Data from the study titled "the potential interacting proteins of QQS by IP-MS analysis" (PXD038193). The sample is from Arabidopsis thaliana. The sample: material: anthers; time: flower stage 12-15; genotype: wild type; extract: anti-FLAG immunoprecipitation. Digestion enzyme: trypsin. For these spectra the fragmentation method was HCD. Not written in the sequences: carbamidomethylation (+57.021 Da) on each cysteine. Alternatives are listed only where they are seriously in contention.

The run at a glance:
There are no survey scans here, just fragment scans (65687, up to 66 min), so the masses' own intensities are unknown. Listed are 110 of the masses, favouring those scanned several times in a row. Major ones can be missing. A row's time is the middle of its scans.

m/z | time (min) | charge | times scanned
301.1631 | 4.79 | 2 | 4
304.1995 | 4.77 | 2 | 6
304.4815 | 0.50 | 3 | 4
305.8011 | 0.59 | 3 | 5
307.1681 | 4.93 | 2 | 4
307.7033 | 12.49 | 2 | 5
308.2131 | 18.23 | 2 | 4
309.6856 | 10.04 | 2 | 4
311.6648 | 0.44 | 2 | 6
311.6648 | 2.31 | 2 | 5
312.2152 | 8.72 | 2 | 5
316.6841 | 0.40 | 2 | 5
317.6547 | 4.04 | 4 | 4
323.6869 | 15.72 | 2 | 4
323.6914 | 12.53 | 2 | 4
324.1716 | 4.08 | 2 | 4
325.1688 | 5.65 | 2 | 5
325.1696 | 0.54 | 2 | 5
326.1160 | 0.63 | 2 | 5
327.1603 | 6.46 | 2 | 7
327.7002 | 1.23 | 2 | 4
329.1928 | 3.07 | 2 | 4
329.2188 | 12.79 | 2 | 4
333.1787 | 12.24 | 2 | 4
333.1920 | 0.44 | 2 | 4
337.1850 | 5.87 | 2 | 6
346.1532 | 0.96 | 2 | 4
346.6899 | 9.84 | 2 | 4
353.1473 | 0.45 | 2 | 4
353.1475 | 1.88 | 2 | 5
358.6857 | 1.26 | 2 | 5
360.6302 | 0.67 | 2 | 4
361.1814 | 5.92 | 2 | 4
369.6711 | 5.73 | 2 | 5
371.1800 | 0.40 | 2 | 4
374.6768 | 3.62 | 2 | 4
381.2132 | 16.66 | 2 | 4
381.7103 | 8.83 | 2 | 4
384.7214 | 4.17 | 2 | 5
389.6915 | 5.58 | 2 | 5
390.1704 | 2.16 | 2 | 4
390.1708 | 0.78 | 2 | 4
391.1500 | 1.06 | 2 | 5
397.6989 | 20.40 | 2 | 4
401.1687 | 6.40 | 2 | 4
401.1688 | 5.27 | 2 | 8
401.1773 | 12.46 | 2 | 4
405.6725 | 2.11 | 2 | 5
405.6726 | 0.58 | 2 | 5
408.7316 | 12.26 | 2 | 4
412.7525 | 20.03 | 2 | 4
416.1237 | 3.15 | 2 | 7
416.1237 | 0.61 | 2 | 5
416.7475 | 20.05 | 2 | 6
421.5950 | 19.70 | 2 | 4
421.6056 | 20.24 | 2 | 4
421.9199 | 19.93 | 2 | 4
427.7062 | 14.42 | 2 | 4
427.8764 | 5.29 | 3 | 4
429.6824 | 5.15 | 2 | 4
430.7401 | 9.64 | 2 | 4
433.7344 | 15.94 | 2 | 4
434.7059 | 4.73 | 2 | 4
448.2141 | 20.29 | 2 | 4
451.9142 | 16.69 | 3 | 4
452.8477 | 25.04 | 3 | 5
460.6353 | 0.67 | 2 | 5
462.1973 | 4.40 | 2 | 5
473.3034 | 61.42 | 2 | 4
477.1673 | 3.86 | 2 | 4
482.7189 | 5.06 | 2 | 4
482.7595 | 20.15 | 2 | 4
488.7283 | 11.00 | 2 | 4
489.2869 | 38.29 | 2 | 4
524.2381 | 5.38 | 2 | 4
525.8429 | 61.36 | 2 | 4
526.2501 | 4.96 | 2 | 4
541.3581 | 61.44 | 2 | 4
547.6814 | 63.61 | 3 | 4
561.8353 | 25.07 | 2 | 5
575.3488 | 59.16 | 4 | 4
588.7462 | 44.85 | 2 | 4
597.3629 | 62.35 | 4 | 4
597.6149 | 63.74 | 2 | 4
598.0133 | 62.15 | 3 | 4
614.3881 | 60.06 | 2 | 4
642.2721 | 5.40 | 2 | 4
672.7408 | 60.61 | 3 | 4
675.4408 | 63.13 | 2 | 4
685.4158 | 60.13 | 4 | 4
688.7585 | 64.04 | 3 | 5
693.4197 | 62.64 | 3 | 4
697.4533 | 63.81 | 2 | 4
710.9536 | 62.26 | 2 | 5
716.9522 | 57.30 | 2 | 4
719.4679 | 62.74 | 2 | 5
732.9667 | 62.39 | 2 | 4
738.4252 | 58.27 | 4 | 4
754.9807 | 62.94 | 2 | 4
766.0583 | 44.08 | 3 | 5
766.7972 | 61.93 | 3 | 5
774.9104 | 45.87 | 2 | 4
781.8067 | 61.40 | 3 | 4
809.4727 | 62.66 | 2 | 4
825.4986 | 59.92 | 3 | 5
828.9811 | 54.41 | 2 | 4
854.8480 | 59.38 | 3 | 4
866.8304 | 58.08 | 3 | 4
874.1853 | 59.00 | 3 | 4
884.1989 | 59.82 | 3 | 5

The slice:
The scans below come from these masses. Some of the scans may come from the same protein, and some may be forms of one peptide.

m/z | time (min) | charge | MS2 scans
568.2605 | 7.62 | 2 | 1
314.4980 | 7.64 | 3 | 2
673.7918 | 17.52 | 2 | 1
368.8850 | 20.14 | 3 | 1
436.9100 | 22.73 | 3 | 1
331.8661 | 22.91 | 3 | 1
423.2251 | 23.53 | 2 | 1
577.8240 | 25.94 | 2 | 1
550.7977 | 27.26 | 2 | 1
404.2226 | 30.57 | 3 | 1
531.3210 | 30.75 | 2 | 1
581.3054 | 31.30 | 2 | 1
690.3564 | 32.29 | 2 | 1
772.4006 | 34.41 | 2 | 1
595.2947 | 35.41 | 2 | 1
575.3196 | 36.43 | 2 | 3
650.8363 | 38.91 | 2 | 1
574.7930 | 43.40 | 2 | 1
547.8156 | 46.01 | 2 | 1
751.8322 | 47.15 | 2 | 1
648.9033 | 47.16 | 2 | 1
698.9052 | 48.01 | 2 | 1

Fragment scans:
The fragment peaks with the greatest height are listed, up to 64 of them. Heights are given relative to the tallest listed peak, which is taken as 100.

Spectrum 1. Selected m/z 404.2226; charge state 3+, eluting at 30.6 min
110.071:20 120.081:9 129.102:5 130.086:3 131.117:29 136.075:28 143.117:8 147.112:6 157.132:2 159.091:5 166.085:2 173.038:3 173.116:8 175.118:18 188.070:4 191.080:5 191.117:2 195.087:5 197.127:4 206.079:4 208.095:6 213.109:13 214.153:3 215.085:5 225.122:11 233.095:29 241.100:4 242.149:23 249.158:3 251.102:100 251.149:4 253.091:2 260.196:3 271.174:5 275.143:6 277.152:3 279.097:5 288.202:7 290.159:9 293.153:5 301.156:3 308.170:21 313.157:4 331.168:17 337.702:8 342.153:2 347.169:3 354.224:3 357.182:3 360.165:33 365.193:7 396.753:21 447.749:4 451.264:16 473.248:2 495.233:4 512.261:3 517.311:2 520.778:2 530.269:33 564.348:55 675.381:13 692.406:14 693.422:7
Possible sequences: {"AVDHGTLWALK": "35%"}
Source protein: Protein phosphatase 2C and cyclic nucleotide-binding/kinase domain-containing protein (At2g20050/At2g20040, Q9SL76), if the peptide is right
Peak identities:
imm H: 110.071
y1-18: 129.102
y1-17: 130.086
a2: 143.117
y1: 147.112
imm W: 159.091
y2: 260.196
y9-17^2: 512.261
y4: 517.311
y9^2: 520.778

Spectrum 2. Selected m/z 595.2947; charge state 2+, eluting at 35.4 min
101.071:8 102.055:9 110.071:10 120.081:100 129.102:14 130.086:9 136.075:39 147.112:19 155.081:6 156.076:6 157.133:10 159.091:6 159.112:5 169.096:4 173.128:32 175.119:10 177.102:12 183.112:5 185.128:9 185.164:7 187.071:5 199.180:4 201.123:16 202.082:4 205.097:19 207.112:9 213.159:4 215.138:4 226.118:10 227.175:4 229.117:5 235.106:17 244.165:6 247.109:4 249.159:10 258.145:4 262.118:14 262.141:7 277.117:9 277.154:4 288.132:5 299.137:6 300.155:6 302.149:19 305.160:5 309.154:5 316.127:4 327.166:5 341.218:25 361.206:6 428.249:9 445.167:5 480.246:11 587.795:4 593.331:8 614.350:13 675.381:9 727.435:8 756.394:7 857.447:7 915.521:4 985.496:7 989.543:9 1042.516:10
Possible sequences: {"FGGATYLGFEK": "90%"}
Source protein: Aminopeptidase P2 (APP2, Q8RY11)
Peak identities:
imm E: 102.055
imm F: 120.081
y1-18: 129.102
y1-17: 130.086
imm Y: 136.075
y1: 147.112
a2: 177.102
b2: 205.097
y2-18: 258.145
b3: 262.118
y4: 480.246
y5: 593.331
y6: 756.394
y7: 857.447
y9: 985.496
y10: 1042.516

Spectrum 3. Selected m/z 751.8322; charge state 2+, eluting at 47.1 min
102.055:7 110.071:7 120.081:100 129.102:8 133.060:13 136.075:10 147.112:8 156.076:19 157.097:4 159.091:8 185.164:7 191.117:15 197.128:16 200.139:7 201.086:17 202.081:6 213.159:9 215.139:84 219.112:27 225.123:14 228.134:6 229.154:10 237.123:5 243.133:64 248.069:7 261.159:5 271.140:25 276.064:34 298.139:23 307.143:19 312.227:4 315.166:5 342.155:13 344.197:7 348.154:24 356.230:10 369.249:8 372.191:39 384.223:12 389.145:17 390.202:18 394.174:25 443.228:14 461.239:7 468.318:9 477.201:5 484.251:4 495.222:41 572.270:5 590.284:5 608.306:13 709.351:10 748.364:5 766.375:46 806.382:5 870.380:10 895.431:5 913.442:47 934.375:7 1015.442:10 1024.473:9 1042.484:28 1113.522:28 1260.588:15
Possible sequences: {"DCLVDGDVSSLWH": "60%"}
Source protein: Vacuolar protein-sorting-associated protein 33 homolog (VPS33, Q94KJ7), if the peptide is right
Peak identities:
imm H: 110.071
y1: 156.076
imm W: 159.091
a2: 248.069
b2: 276.064
y2: 342.155
b3: 389.145
y9: 1015.442

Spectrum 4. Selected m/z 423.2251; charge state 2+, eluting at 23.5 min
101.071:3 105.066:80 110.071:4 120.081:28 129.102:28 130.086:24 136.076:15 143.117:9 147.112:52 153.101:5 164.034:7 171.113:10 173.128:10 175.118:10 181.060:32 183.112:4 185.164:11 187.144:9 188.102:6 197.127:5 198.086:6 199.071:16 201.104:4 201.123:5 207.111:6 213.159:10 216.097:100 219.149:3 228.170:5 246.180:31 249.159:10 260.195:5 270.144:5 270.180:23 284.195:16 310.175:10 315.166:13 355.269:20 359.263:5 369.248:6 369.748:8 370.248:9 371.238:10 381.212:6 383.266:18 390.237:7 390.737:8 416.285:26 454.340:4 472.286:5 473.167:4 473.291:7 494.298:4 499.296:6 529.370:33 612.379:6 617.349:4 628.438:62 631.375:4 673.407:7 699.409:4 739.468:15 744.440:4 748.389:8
Possible sequences: {"PMEDILK": "80%"}
Source protein: Vacuolar protein-sorting-associated protein 33 homolog (VPS33, Q94KJ7), if the peptide is right
Peak identities:
y1-18: 129.102
y1-17: 130.086
y1: 147.112
a2: 201.104
y2: 260.195
y3-18: 355.269
b4: 473.167
y5: 617.349
y6: 748.389

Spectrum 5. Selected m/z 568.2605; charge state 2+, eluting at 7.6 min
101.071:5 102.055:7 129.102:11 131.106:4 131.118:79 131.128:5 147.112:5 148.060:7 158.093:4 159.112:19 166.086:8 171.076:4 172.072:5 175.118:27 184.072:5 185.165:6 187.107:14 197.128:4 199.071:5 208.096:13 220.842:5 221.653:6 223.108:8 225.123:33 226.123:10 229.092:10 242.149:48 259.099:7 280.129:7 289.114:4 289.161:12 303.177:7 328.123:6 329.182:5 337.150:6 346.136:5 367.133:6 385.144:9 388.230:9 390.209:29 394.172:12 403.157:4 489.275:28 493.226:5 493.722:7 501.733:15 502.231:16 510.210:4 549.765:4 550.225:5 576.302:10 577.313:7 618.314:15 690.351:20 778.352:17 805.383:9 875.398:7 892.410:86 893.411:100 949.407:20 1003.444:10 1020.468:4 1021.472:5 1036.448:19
Possible sequences: {"VSGNCEVSQR": "99%"}
Source protein: UDP-sugar pyrophosphorylase (USP, Q9C5I1)
Peak identities:
imm Q: 101.071
imm E: 102.055
y1-17: 158.093
a2: 159.112
y1: 175.118
b2: 187.107
b3-18: 226.123
y2: 303.177
y3: 390.209
y4: 489.275
y9-17^2: 510.210
y5: 618.314
y6: 778.352
y8: 949.407
y9: 1036.448

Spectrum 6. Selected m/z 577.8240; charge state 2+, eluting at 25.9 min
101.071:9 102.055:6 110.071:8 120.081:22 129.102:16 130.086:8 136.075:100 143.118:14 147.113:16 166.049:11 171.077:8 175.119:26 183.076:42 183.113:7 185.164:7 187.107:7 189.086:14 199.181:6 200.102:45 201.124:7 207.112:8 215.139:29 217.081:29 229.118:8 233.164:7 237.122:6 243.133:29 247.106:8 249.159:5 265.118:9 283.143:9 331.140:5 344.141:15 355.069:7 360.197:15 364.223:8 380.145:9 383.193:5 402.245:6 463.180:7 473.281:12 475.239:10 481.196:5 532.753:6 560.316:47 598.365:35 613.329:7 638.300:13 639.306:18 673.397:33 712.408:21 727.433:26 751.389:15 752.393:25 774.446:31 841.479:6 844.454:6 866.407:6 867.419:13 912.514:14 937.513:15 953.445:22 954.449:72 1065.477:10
Possible sequences: {"LEANPGDIVVK": "90%"}
Source protein: Protein phosphatase 2C and cyclic nucleotide-binding/kinase domain-containing protein (At2g20050/At2g20040, Q9SL76)
Peak identities:
imm E: 102.055
y1-18: 129.102
y1-17: 130.086
y1: 147.113
a2: 215.139
b2: 243.133
y7^2: 364.223
y7: 727.433
y8: 841.479
y9: 912.514
Another precursor seems to contribute: AQSDLYNWR [z=2] - y1 175.119, b2 200.102, y3 475.239, y4 638.300, y5 751.389, y7 953.445

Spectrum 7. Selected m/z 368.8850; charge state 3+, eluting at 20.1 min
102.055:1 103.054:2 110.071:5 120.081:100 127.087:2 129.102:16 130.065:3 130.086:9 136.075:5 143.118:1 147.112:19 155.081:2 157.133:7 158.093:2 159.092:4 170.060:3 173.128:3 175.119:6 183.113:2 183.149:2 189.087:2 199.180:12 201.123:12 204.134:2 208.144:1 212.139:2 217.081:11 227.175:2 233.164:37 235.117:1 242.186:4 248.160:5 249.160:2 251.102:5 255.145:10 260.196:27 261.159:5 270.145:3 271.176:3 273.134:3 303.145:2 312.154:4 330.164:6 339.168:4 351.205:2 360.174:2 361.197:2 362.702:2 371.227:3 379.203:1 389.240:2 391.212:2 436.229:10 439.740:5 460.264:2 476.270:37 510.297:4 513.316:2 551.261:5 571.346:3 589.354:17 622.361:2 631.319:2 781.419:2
Possible sequences: {"LLPGPHLETK": "90%"}
Source protein: Vacuolar protein-sorting-associated protein 33 homolog (VPS33, Q94KJ7)
Peak identities:
imm E: 102.055
imm H: 110.071
y1-18: 129.102
y1-17: 130.086
y1: 147.112
a2: 199.180
b2: 227.175
y2: 248.160
y3-17: 360.174
y6^2: 362.702
y7^2: 391.212
y8^2: 439.740
y7: 781.419

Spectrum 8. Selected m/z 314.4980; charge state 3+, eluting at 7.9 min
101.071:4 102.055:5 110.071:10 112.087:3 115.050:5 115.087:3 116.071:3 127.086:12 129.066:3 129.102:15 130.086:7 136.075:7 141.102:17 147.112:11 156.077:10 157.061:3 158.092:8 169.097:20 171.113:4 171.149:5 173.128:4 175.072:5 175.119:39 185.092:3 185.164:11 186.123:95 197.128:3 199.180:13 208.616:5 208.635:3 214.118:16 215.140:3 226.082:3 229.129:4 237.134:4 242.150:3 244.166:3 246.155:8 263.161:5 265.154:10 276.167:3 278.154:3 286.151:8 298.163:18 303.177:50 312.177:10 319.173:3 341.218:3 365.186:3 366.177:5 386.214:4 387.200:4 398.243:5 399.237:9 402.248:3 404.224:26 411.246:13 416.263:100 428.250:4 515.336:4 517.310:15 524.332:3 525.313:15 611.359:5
Possible sequences: no confident match

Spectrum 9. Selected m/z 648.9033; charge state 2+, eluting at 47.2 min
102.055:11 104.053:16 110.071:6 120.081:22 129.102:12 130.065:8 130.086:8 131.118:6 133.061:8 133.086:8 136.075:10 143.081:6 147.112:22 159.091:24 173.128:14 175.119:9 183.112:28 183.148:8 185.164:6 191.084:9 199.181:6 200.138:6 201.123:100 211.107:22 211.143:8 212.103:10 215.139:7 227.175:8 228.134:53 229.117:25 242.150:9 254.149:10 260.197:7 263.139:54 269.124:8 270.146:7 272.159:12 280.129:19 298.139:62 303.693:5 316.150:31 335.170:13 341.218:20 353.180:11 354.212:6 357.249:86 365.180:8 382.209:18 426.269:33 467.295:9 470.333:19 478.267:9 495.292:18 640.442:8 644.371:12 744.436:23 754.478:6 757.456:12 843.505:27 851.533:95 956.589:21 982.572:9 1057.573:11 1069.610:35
Possible sequences: {"LNILVSNVGVIR": "90%"}
Source protein: Tropinone reductase homolog At2g29340 (At2g29340, F4IKM1)
Peak identities:
y1: 175.119
a2: 200.138
b2-17: 211.107
b2: 228.134
b3: 341.218
y7: 744.436
y8: 843.505
y9: 956.589
Another precursor seems to contribute: EVSMPNGLLPLK [z=2] - y1 147.112, b2 229.117, y2 260.197, b3 316.150, y3 357.249, y4 470.333, y6 640.442, y7 754.478, y8 851.533, y9 982.572, y10 1069.610

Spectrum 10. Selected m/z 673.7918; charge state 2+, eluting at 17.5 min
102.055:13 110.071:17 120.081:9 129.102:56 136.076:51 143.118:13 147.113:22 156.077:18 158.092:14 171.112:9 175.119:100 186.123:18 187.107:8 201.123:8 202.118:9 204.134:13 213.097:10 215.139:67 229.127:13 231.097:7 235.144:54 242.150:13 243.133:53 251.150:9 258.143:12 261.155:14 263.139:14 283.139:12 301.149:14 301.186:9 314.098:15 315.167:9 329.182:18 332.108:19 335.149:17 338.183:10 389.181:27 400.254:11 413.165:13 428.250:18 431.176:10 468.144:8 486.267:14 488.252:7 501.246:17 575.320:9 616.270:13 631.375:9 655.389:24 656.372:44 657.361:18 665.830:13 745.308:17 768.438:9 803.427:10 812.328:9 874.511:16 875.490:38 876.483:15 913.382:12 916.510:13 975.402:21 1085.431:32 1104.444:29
Possible sequences: {"LEETEEDYYR": "99%"}
Source protein: Uncharacterized protein (AXX17_At3g56830, A0A178VJL9)
Peak identities:
imm E: 102.055
imm Y: 136.076
y1-17: 158.092
y1: 175.119
a2: 215.139
b2: 243.133
y2: 338.183
y3: 501.246
y4: 616.270
y5: 745.308
y7: 975.402
y8: 1104.444

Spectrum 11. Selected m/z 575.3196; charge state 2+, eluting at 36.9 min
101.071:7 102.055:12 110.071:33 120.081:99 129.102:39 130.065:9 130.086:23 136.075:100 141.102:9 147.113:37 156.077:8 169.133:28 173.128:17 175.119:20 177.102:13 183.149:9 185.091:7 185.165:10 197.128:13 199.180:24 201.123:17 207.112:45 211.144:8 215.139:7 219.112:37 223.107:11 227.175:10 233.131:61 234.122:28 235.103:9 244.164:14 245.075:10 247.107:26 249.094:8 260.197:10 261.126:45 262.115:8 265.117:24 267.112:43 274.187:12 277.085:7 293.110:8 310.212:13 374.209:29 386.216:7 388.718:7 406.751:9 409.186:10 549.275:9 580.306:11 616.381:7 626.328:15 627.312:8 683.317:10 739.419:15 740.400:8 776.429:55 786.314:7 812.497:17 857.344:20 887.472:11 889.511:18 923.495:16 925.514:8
Possible sequences: unknown

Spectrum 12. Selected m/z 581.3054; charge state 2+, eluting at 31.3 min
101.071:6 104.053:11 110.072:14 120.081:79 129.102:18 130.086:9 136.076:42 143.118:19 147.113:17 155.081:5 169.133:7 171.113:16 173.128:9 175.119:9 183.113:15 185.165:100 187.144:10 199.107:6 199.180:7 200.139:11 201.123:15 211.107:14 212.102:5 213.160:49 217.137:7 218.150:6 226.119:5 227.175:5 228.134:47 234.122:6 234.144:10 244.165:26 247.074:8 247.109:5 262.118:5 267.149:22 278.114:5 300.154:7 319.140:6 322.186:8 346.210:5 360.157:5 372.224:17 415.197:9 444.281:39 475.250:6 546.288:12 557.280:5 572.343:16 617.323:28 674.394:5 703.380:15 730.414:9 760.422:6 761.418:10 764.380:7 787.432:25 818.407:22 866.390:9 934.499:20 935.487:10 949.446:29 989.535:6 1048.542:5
Possible sequences: {"VLMDMGAPISK": "99%"}
Source protein: Glutamate--glyoxylate aminotransferase 2 (GGAT2, Q9S7E9)
Peak identities:
imm M: 104.053
y1-18: 129.102
y1-17: 130.086
y1: 147.113
a2: 185.165
b2: 213.160
int(GAP): 226.119
y2: 234.144
int(LMD): 360.157
y4: 444.281
y6: 572.343
y7: 703.380
y8: 818.407
y9: 949.446
Another precursor seems to contribute: LNFGLAAEQAK [z=2] - y2 218.150, b2 228.134, y3 346.210, y4 475.250, y5 546.288, y6 617.323, y7 730.414, y8 787.432, y9 934.499, y10 1048.542

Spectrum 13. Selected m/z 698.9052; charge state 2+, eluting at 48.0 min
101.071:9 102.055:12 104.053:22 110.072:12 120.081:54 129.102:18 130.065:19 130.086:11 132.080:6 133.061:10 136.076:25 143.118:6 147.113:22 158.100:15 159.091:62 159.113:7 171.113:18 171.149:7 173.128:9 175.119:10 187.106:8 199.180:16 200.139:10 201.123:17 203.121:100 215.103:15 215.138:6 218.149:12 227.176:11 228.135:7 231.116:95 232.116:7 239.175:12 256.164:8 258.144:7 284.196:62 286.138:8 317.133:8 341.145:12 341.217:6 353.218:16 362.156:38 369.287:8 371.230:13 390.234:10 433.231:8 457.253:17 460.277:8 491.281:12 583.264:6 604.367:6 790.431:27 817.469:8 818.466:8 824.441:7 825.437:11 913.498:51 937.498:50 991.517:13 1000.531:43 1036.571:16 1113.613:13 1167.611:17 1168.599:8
Possible sequences: {"LGLLSPDQIELAK": "99%"}
Source protein: UDP-sugar pyrophosphorylase (USP, Q9C5I1)
Peak identities:
imm Q: 101.071
imm E: 102.055
y1-18: 129.102
y1-17: 130.086
a2: 143.118
y1: 147.113
b2: 171.113
y2-18: 200.139
y2-17: 201.123
y2: 218.149
b3: 284.196
int(PDQ): 341.145
int(GLLS): 371.230
y8^2: 457.253
y4: 460.277
y8: 913.498
y9: 1000.531
y10: 1113.613

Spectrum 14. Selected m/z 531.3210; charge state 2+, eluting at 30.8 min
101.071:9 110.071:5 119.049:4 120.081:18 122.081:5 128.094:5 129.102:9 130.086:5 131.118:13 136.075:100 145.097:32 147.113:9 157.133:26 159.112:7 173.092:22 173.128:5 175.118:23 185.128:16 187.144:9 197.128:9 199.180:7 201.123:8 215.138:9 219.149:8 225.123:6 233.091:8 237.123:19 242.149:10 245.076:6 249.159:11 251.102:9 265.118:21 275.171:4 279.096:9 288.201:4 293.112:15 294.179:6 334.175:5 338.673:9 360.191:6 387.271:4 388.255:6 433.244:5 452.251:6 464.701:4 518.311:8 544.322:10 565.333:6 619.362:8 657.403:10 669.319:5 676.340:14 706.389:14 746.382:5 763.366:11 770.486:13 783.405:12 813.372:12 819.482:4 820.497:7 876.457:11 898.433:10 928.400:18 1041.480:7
Possible sequences: {"LQGLYVIQK": "98%"}
Source protein: Protein phosphatase 2C and cyclic nucleotide-binding/kinase domain-containing protein (At2g20050/At2g20040, Q9SL76)
Peak identities:
imm Q: 101.071
y1-18: 129.102
y1-17: 130.086
imm Y: 136.075
y1: 147.113
b2-17: 225.123
b2: 242.149
y2: 275.171
int(GLY): 334.175
y3: 388.255
int(GLYV): 433.244
y7: 820.497
Another precursor seems to contribute: YDSMLGTFK [z=2] - b2 279.096, y2 294.179, y4 452.251, y5 565.333, y7 783.405, y8 898.433

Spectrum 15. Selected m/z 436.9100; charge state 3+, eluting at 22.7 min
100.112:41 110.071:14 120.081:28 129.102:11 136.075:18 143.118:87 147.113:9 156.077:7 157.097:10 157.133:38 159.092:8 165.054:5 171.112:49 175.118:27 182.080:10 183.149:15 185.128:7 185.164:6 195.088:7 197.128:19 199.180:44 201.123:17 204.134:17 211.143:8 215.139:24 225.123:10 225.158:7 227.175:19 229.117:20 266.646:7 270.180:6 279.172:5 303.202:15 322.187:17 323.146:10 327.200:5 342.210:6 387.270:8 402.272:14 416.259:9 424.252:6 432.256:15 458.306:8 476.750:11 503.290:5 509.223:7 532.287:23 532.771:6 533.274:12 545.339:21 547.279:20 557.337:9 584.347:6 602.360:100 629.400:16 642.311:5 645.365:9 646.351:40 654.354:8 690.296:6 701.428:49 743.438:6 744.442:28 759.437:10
Possible sequences: {"LIQQAIHSGWR": "20%", "GLGVTRYEWVK selected as M+1": "5%"}
More than one peptide fits the precursor and some of the fragments.
Source protein: Vacuolar protein-sorting-associated protein 33 homolog (VPS33, Q94KJ7), if the peptide is right
Peak identities for the first candidate:
imm H: 110.071
imm W: 159.092
y1: 175.118
a2: 199.180
b2: 227.175
y9-18^2: 532.771
y9-17^2: 533.274
y5: 642.311

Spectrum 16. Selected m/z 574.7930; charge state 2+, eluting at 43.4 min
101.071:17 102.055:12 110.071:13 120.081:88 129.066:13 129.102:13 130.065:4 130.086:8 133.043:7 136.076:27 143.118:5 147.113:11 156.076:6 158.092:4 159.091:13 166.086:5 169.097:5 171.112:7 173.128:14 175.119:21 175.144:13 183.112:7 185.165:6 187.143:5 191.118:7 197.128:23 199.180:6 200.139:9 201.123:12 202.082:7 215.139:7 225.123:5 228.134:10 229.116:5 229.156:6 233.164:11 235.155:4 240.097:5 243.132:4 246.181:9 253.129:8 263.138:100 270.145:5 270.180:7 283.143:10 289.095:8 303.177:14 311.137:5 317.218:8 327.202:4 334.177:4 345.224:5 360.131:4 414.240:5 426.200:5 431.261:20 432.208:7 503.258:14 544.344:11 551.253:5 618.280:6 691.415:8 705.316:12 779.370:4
Possible sequences: {"QVVSLCQAPF": "98%"}
Source protein: Glutamate--glyoxylate aminotransferase 2 (GGAT2, Q9S7E9)
Peak identities:
a1: 101.071
imm F: 120.081
imm C(cam): 133.043
y1: 166.086
a2: 200.139
b2: 228.134
y2: 263.138
b3: 327.202
y3: 334.177
int(CQA): 360.131
b4: 414.240

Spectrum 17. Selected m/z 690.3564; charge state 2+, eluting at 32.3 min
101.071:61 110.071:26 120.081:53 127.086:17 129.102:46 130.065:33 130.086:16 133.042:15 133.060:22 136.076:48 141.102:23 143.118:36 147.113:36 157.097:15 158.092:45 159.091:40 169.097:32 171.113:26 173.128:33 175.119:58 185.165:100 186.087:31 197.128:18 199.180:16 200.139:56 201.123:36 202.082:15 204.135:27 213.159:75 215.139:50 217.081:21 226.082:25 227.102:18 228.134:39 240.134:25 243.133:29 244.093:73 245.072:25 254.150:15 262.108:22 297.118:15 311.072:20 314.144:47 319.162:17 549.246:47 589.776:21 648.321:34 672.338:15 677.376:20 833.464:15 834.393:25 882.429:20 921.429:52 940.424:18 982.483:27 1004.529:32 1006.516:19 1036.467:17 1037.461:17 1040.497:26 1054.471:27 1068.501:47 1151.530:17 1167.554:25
Possible sequences: {"IVINTEDDSFVK": "90%"}
Source protein: Elongation factor P (EF-P) family protein (AN1_LOCUS19380, A0A654FSW2)
Peak identities:
imm F: 120.081
y1-18: 129.102
y1-17: 130.086
y1: 147.113
a2: 185.165
b2: 213.159
y8: 940.424
y9: 1054.471
y10: 1167.554
Another precursor seems to contribute: NAQFSWVTEDGK [z=2] - b2 186.087, y2 204.135, b3 314.144, y3 319.162, y6 648.321, y7 834.393, y8 921.429, y9 1068.501

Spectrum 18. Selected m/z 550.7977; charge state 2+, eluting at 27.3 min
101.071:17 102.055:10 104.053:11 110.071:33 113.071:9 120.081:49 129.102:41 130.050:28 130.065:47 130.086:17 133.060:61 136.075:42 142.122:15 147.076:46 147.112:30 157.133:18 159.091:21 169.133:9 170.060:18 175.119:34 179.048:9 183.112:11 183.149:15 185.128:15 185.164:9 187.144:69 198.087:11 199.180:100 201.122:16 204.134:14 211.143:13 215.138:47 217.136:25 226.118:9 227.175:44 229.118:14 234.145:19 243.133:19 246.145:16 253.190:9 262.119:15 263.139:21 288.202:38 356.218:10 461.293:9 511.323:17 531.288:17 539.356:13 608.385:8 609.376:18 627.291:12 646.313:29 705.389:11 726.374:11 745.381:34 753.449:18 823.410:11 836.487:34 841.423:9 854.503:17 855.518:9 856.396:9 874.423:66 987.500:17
Possible sequences: {"LLEVDENLR": "90%"}
Source protein: Protein phosphatase 2C and cyclic nucleotide-binding/kinase domain-containing protein (At2g20050/At2g20040, Q9SL76)
Peak identities:
imm E: 102.055
y1: 175.119
a2: 199.180
b2: 227.175
y2: 288.202
b3: 356.218
y4: 531.288
y5: 646.313
y6: 745.381
y7: 874.423
y8: 987.500

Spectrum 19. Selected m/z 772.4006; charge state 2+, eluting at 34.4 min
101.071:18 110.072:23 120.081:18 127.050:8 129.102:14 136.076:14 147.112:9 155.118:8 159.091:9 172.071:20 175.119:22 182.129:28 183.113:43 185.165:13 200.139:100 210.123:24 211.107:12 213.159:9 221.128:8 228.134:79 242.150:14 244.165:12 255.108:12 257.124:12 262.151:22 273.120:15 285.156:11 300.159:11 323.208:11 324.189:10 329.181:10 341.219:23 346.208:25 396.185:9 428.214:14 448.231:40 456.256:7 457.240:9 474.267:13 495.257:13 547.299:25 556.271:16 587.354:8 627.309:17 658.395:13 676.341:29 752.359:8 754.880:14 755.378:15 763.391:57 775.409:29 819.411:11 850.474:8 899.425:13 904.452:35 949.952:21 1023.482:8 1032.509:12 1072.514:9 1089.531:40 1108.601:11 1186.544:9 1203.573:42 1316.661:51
Possible sequences: {"QVLNGQEVEVWSR": "99%"}
Source protein: UDP-sugar pyrophosphorylase (USP, Q9C5I1)
Peak identities:
a1: 101.071
imm W: 159.091
int(NG): 172.071
y1: 175.119
int(VL-28): 185.165
a2: 200.139
b2-18: 210.123
b2-17: 211.107
int(VL): 213.159
b2: 228.134
y2: 262.151
int(LNG): 285.156
b3-18: 323.208
b3-17: 324.189
b3: 341.219
y3: 448.231
b5-17: 495.257
y4: 547.299
y5: 676.341
b7-17: 752.359
precursor-18^2: 763.391
y6: 775.409
y7: 904.452
y8: 1032.509
y9-17: 1072.514
y9: 1089.531
y10-17: 1186.544
y10: 1203.573
y11: 1316.661

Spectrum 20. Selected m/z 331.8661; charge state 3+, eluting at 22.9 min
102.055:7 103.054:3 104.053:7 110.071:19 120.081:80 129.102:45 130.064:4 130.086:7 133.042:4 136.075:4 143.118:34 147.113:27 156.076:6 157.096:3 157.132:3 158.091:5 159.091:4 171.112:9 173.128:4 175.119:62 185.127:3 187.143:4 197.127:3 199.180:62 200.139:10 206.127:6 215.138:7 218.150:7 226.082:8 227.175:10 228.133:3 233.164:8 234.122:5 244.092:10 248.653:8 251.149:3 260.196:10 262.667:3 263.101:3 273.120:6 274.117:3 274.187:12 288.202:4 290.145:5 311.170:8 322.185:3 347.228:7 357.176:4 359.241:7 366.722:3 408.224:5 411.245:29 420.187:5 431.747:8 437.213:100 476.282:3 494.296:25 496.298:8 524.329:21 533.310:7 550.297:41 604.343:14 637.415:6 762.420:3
Possible sequences: {"IENLLHVR": "99%"}
Source protein: Aminopeptidase P2 (APP2, Q8RY11)
Peak identities:
imm E: 102.055
imm H: 110.071
y1-17: 158.091
y1: 175.119
y3^2: 206.127
a2: 215.138
y4^2: 262.667
y2: 274.187
b3: 357.176
y3: 411.245
y7-18^2: 431.747
y4: 524.329
y5: 637.415

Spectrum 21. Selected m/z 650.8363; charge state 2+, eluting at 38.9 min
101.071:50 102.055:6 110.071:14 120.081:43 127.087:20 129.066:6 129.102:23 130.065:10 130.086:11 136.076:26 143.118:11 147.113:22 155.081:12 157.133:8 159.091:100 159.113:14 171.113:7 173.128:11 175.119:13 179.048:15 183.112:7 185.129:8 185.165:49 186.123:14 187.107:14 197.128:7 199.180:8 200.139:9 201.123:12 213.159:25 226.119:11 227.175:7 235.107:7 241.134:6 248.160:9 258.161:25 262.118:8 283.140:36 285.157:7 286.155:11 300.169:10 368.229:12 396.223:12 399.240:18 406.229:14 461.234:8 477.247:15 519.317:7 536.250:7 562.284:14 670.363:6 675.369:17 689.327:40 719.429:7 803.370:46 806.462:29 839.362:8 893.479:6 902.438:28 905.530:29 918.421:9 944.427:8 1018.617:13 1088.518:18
Possible sequences: {"VLWVNPDCGLK": "99%"}
Source protein: 5-methyltetrahydropteroyltriglutamate--homocysteine methyltransferase 3, chloroplastic (MS3, Q0WNZ5)
Peak identities:
y1-18: 129.102
y1-17: 130.086
y1: 147.113
imm W: 159.091
a2: 185.165
b2: 213.159
b3: 399.240
y4: 477.247
y9-17^2: 536.250
y6: 689.327
y7: 803.370
y8: 902.438
y9: 1088.518
Another precursor seems to contribute: GPQIVSSIISTAK [z=2] - b2 155.081, b3 283.140, b4 396.223, y4 406.229, y5 519.317, y7 719.429, y8 806.462, y9 905.530, y10 1018.617

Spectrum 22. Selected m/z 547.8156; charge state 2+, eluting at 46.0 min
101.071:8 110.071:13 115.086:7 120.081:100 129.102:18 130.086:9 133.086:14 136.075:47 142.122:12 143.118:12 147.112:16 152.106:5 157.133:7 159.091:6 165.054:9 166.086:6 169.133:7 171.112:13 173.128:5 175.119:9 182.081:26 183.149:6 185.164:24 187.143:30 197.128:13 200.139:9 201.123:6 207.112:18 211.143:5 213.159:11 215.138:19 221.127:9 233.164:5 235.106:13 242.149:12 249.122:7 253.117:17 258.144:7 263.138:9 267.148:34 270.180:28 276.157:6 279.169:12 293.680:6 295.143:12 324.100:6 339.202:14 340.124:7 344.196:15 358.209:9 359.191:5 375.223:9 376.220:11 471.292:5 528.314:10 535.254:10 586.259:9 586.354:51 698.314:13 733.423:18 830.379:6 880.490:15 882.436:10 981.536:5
Possible sequences: {"LTFFPIQTK": "99%"}
Source protein: Aminopeptidase P2 (APP2, Q8RY11)
Peak identities:
imm Q: 101.071
imm F: 120.081
y1-18: 129.102
y1-17: 130.086
y1: 147.112
a2: 187.143
b2-18: 197.128
b2: 215.138
y5^2: 293.680
int(PIQ): 339.202
b3-18: 344.196
y3-18: 358.209
y3-17: 359.191
y3: 376.220
y4-18: 471.292
y5: 586.354
y6: 733.423
y7: 880.490
y8: 981.536
Another precursor seems to contribute: VSDHFPFIYCVEK [z=3] - y2 276.157, y3 375.223, y4 535.254, b5 586.259, y5 698.314, b7 830.379

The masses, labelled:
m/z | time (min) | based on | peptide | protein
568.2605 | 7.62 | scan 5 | VSGNCEVSQR | USP
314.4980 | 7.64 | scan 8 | unassigned | -
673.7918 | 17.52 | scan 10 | LEETEEDYYR | Uncharacterized protein (A0A178VJL9)
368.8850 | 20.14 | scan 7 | LLPGPHLETK | VPS33
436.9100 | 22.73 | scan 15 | LIQQAIHSGWR (only a guess) | VPS33, if the peptide is right
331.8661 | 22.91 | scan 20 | IENLLHVR | APP2
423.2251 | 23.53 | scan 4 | PMEDILK (uncertain) | VPS33, if the peptide is right
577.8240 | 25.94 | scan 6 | LEANPGDIVVK | At2g20050/At2g20040
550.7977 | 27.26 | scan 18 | LLEVDENLR | At2g20050/At2g20040
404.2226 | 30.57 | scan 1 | AVDHGTLWALK (only a guess) | At2g20050/At2g20040, if the peptide is right
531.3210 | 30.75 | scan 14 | LQGLYVIQK | At2g20050/At2g20040
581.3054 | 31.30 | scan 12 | VLMDMGAPISK | GGAT2
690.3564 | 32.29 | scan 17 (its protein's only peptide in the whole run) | IVINTEDDSFVK | Elongation factor P (EF-P) family protein (A0A654FSW2) (rests on one peptide)
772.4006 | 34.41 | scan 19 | QVLNGQEVEVWSR | USP
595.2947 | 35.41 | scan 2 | FGGATYLGFEK | APP2
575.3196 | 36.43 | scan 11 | unassigned | -
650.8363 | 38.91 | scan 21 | VLWVNPDCGLK | MS3
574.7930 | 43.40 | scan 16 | QVVSLCQAPF | GGAT2
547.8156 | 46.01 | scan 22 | LTFFPIQTK | APP2
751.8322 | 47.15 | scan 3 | DCLVDGDVSSLWH (uncertain) | VPS33, if the peptide is right
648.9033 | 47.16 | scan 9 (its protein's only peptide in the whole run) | LNILVSNVGVIR | At2g29340 (rests on one peptide)
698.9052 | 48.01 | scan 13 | LGLLSPDQIELAK | USP

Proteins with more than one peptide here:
- Scans 2, 20 and 22: 3 peptides of Aminopeptidase P2 (APP2, Q8RY11). These scans cover residues 627-634 and 642-661 of its 710 residues.
- Scans 5, 13 and 19: 3 peptides of UDP-sugar pyrophosphorylase (USP, Q9C5I1). These scans cover residues 20-32, 490-502 and 520-529 of its 614 residues.
- Scans 6, 14 and 18: 3 peptides of Protein phosphatase 2C and cyclic nucleotide-binding/kinase domain-containing protein (At2g20050/At2g20040, Q9SL76). These scans cover residues 510-520, 651-659 and 1014-1022 of its 1094 residues. Scan 1 may belong here too.
- Scans 12 and 16: 2 peptides of Glutamate--glyoxylate aminotransferase 2 (GGAT2, Q9S7E9). These scans cover residues 61-70 and 269-279 of its 481 residues.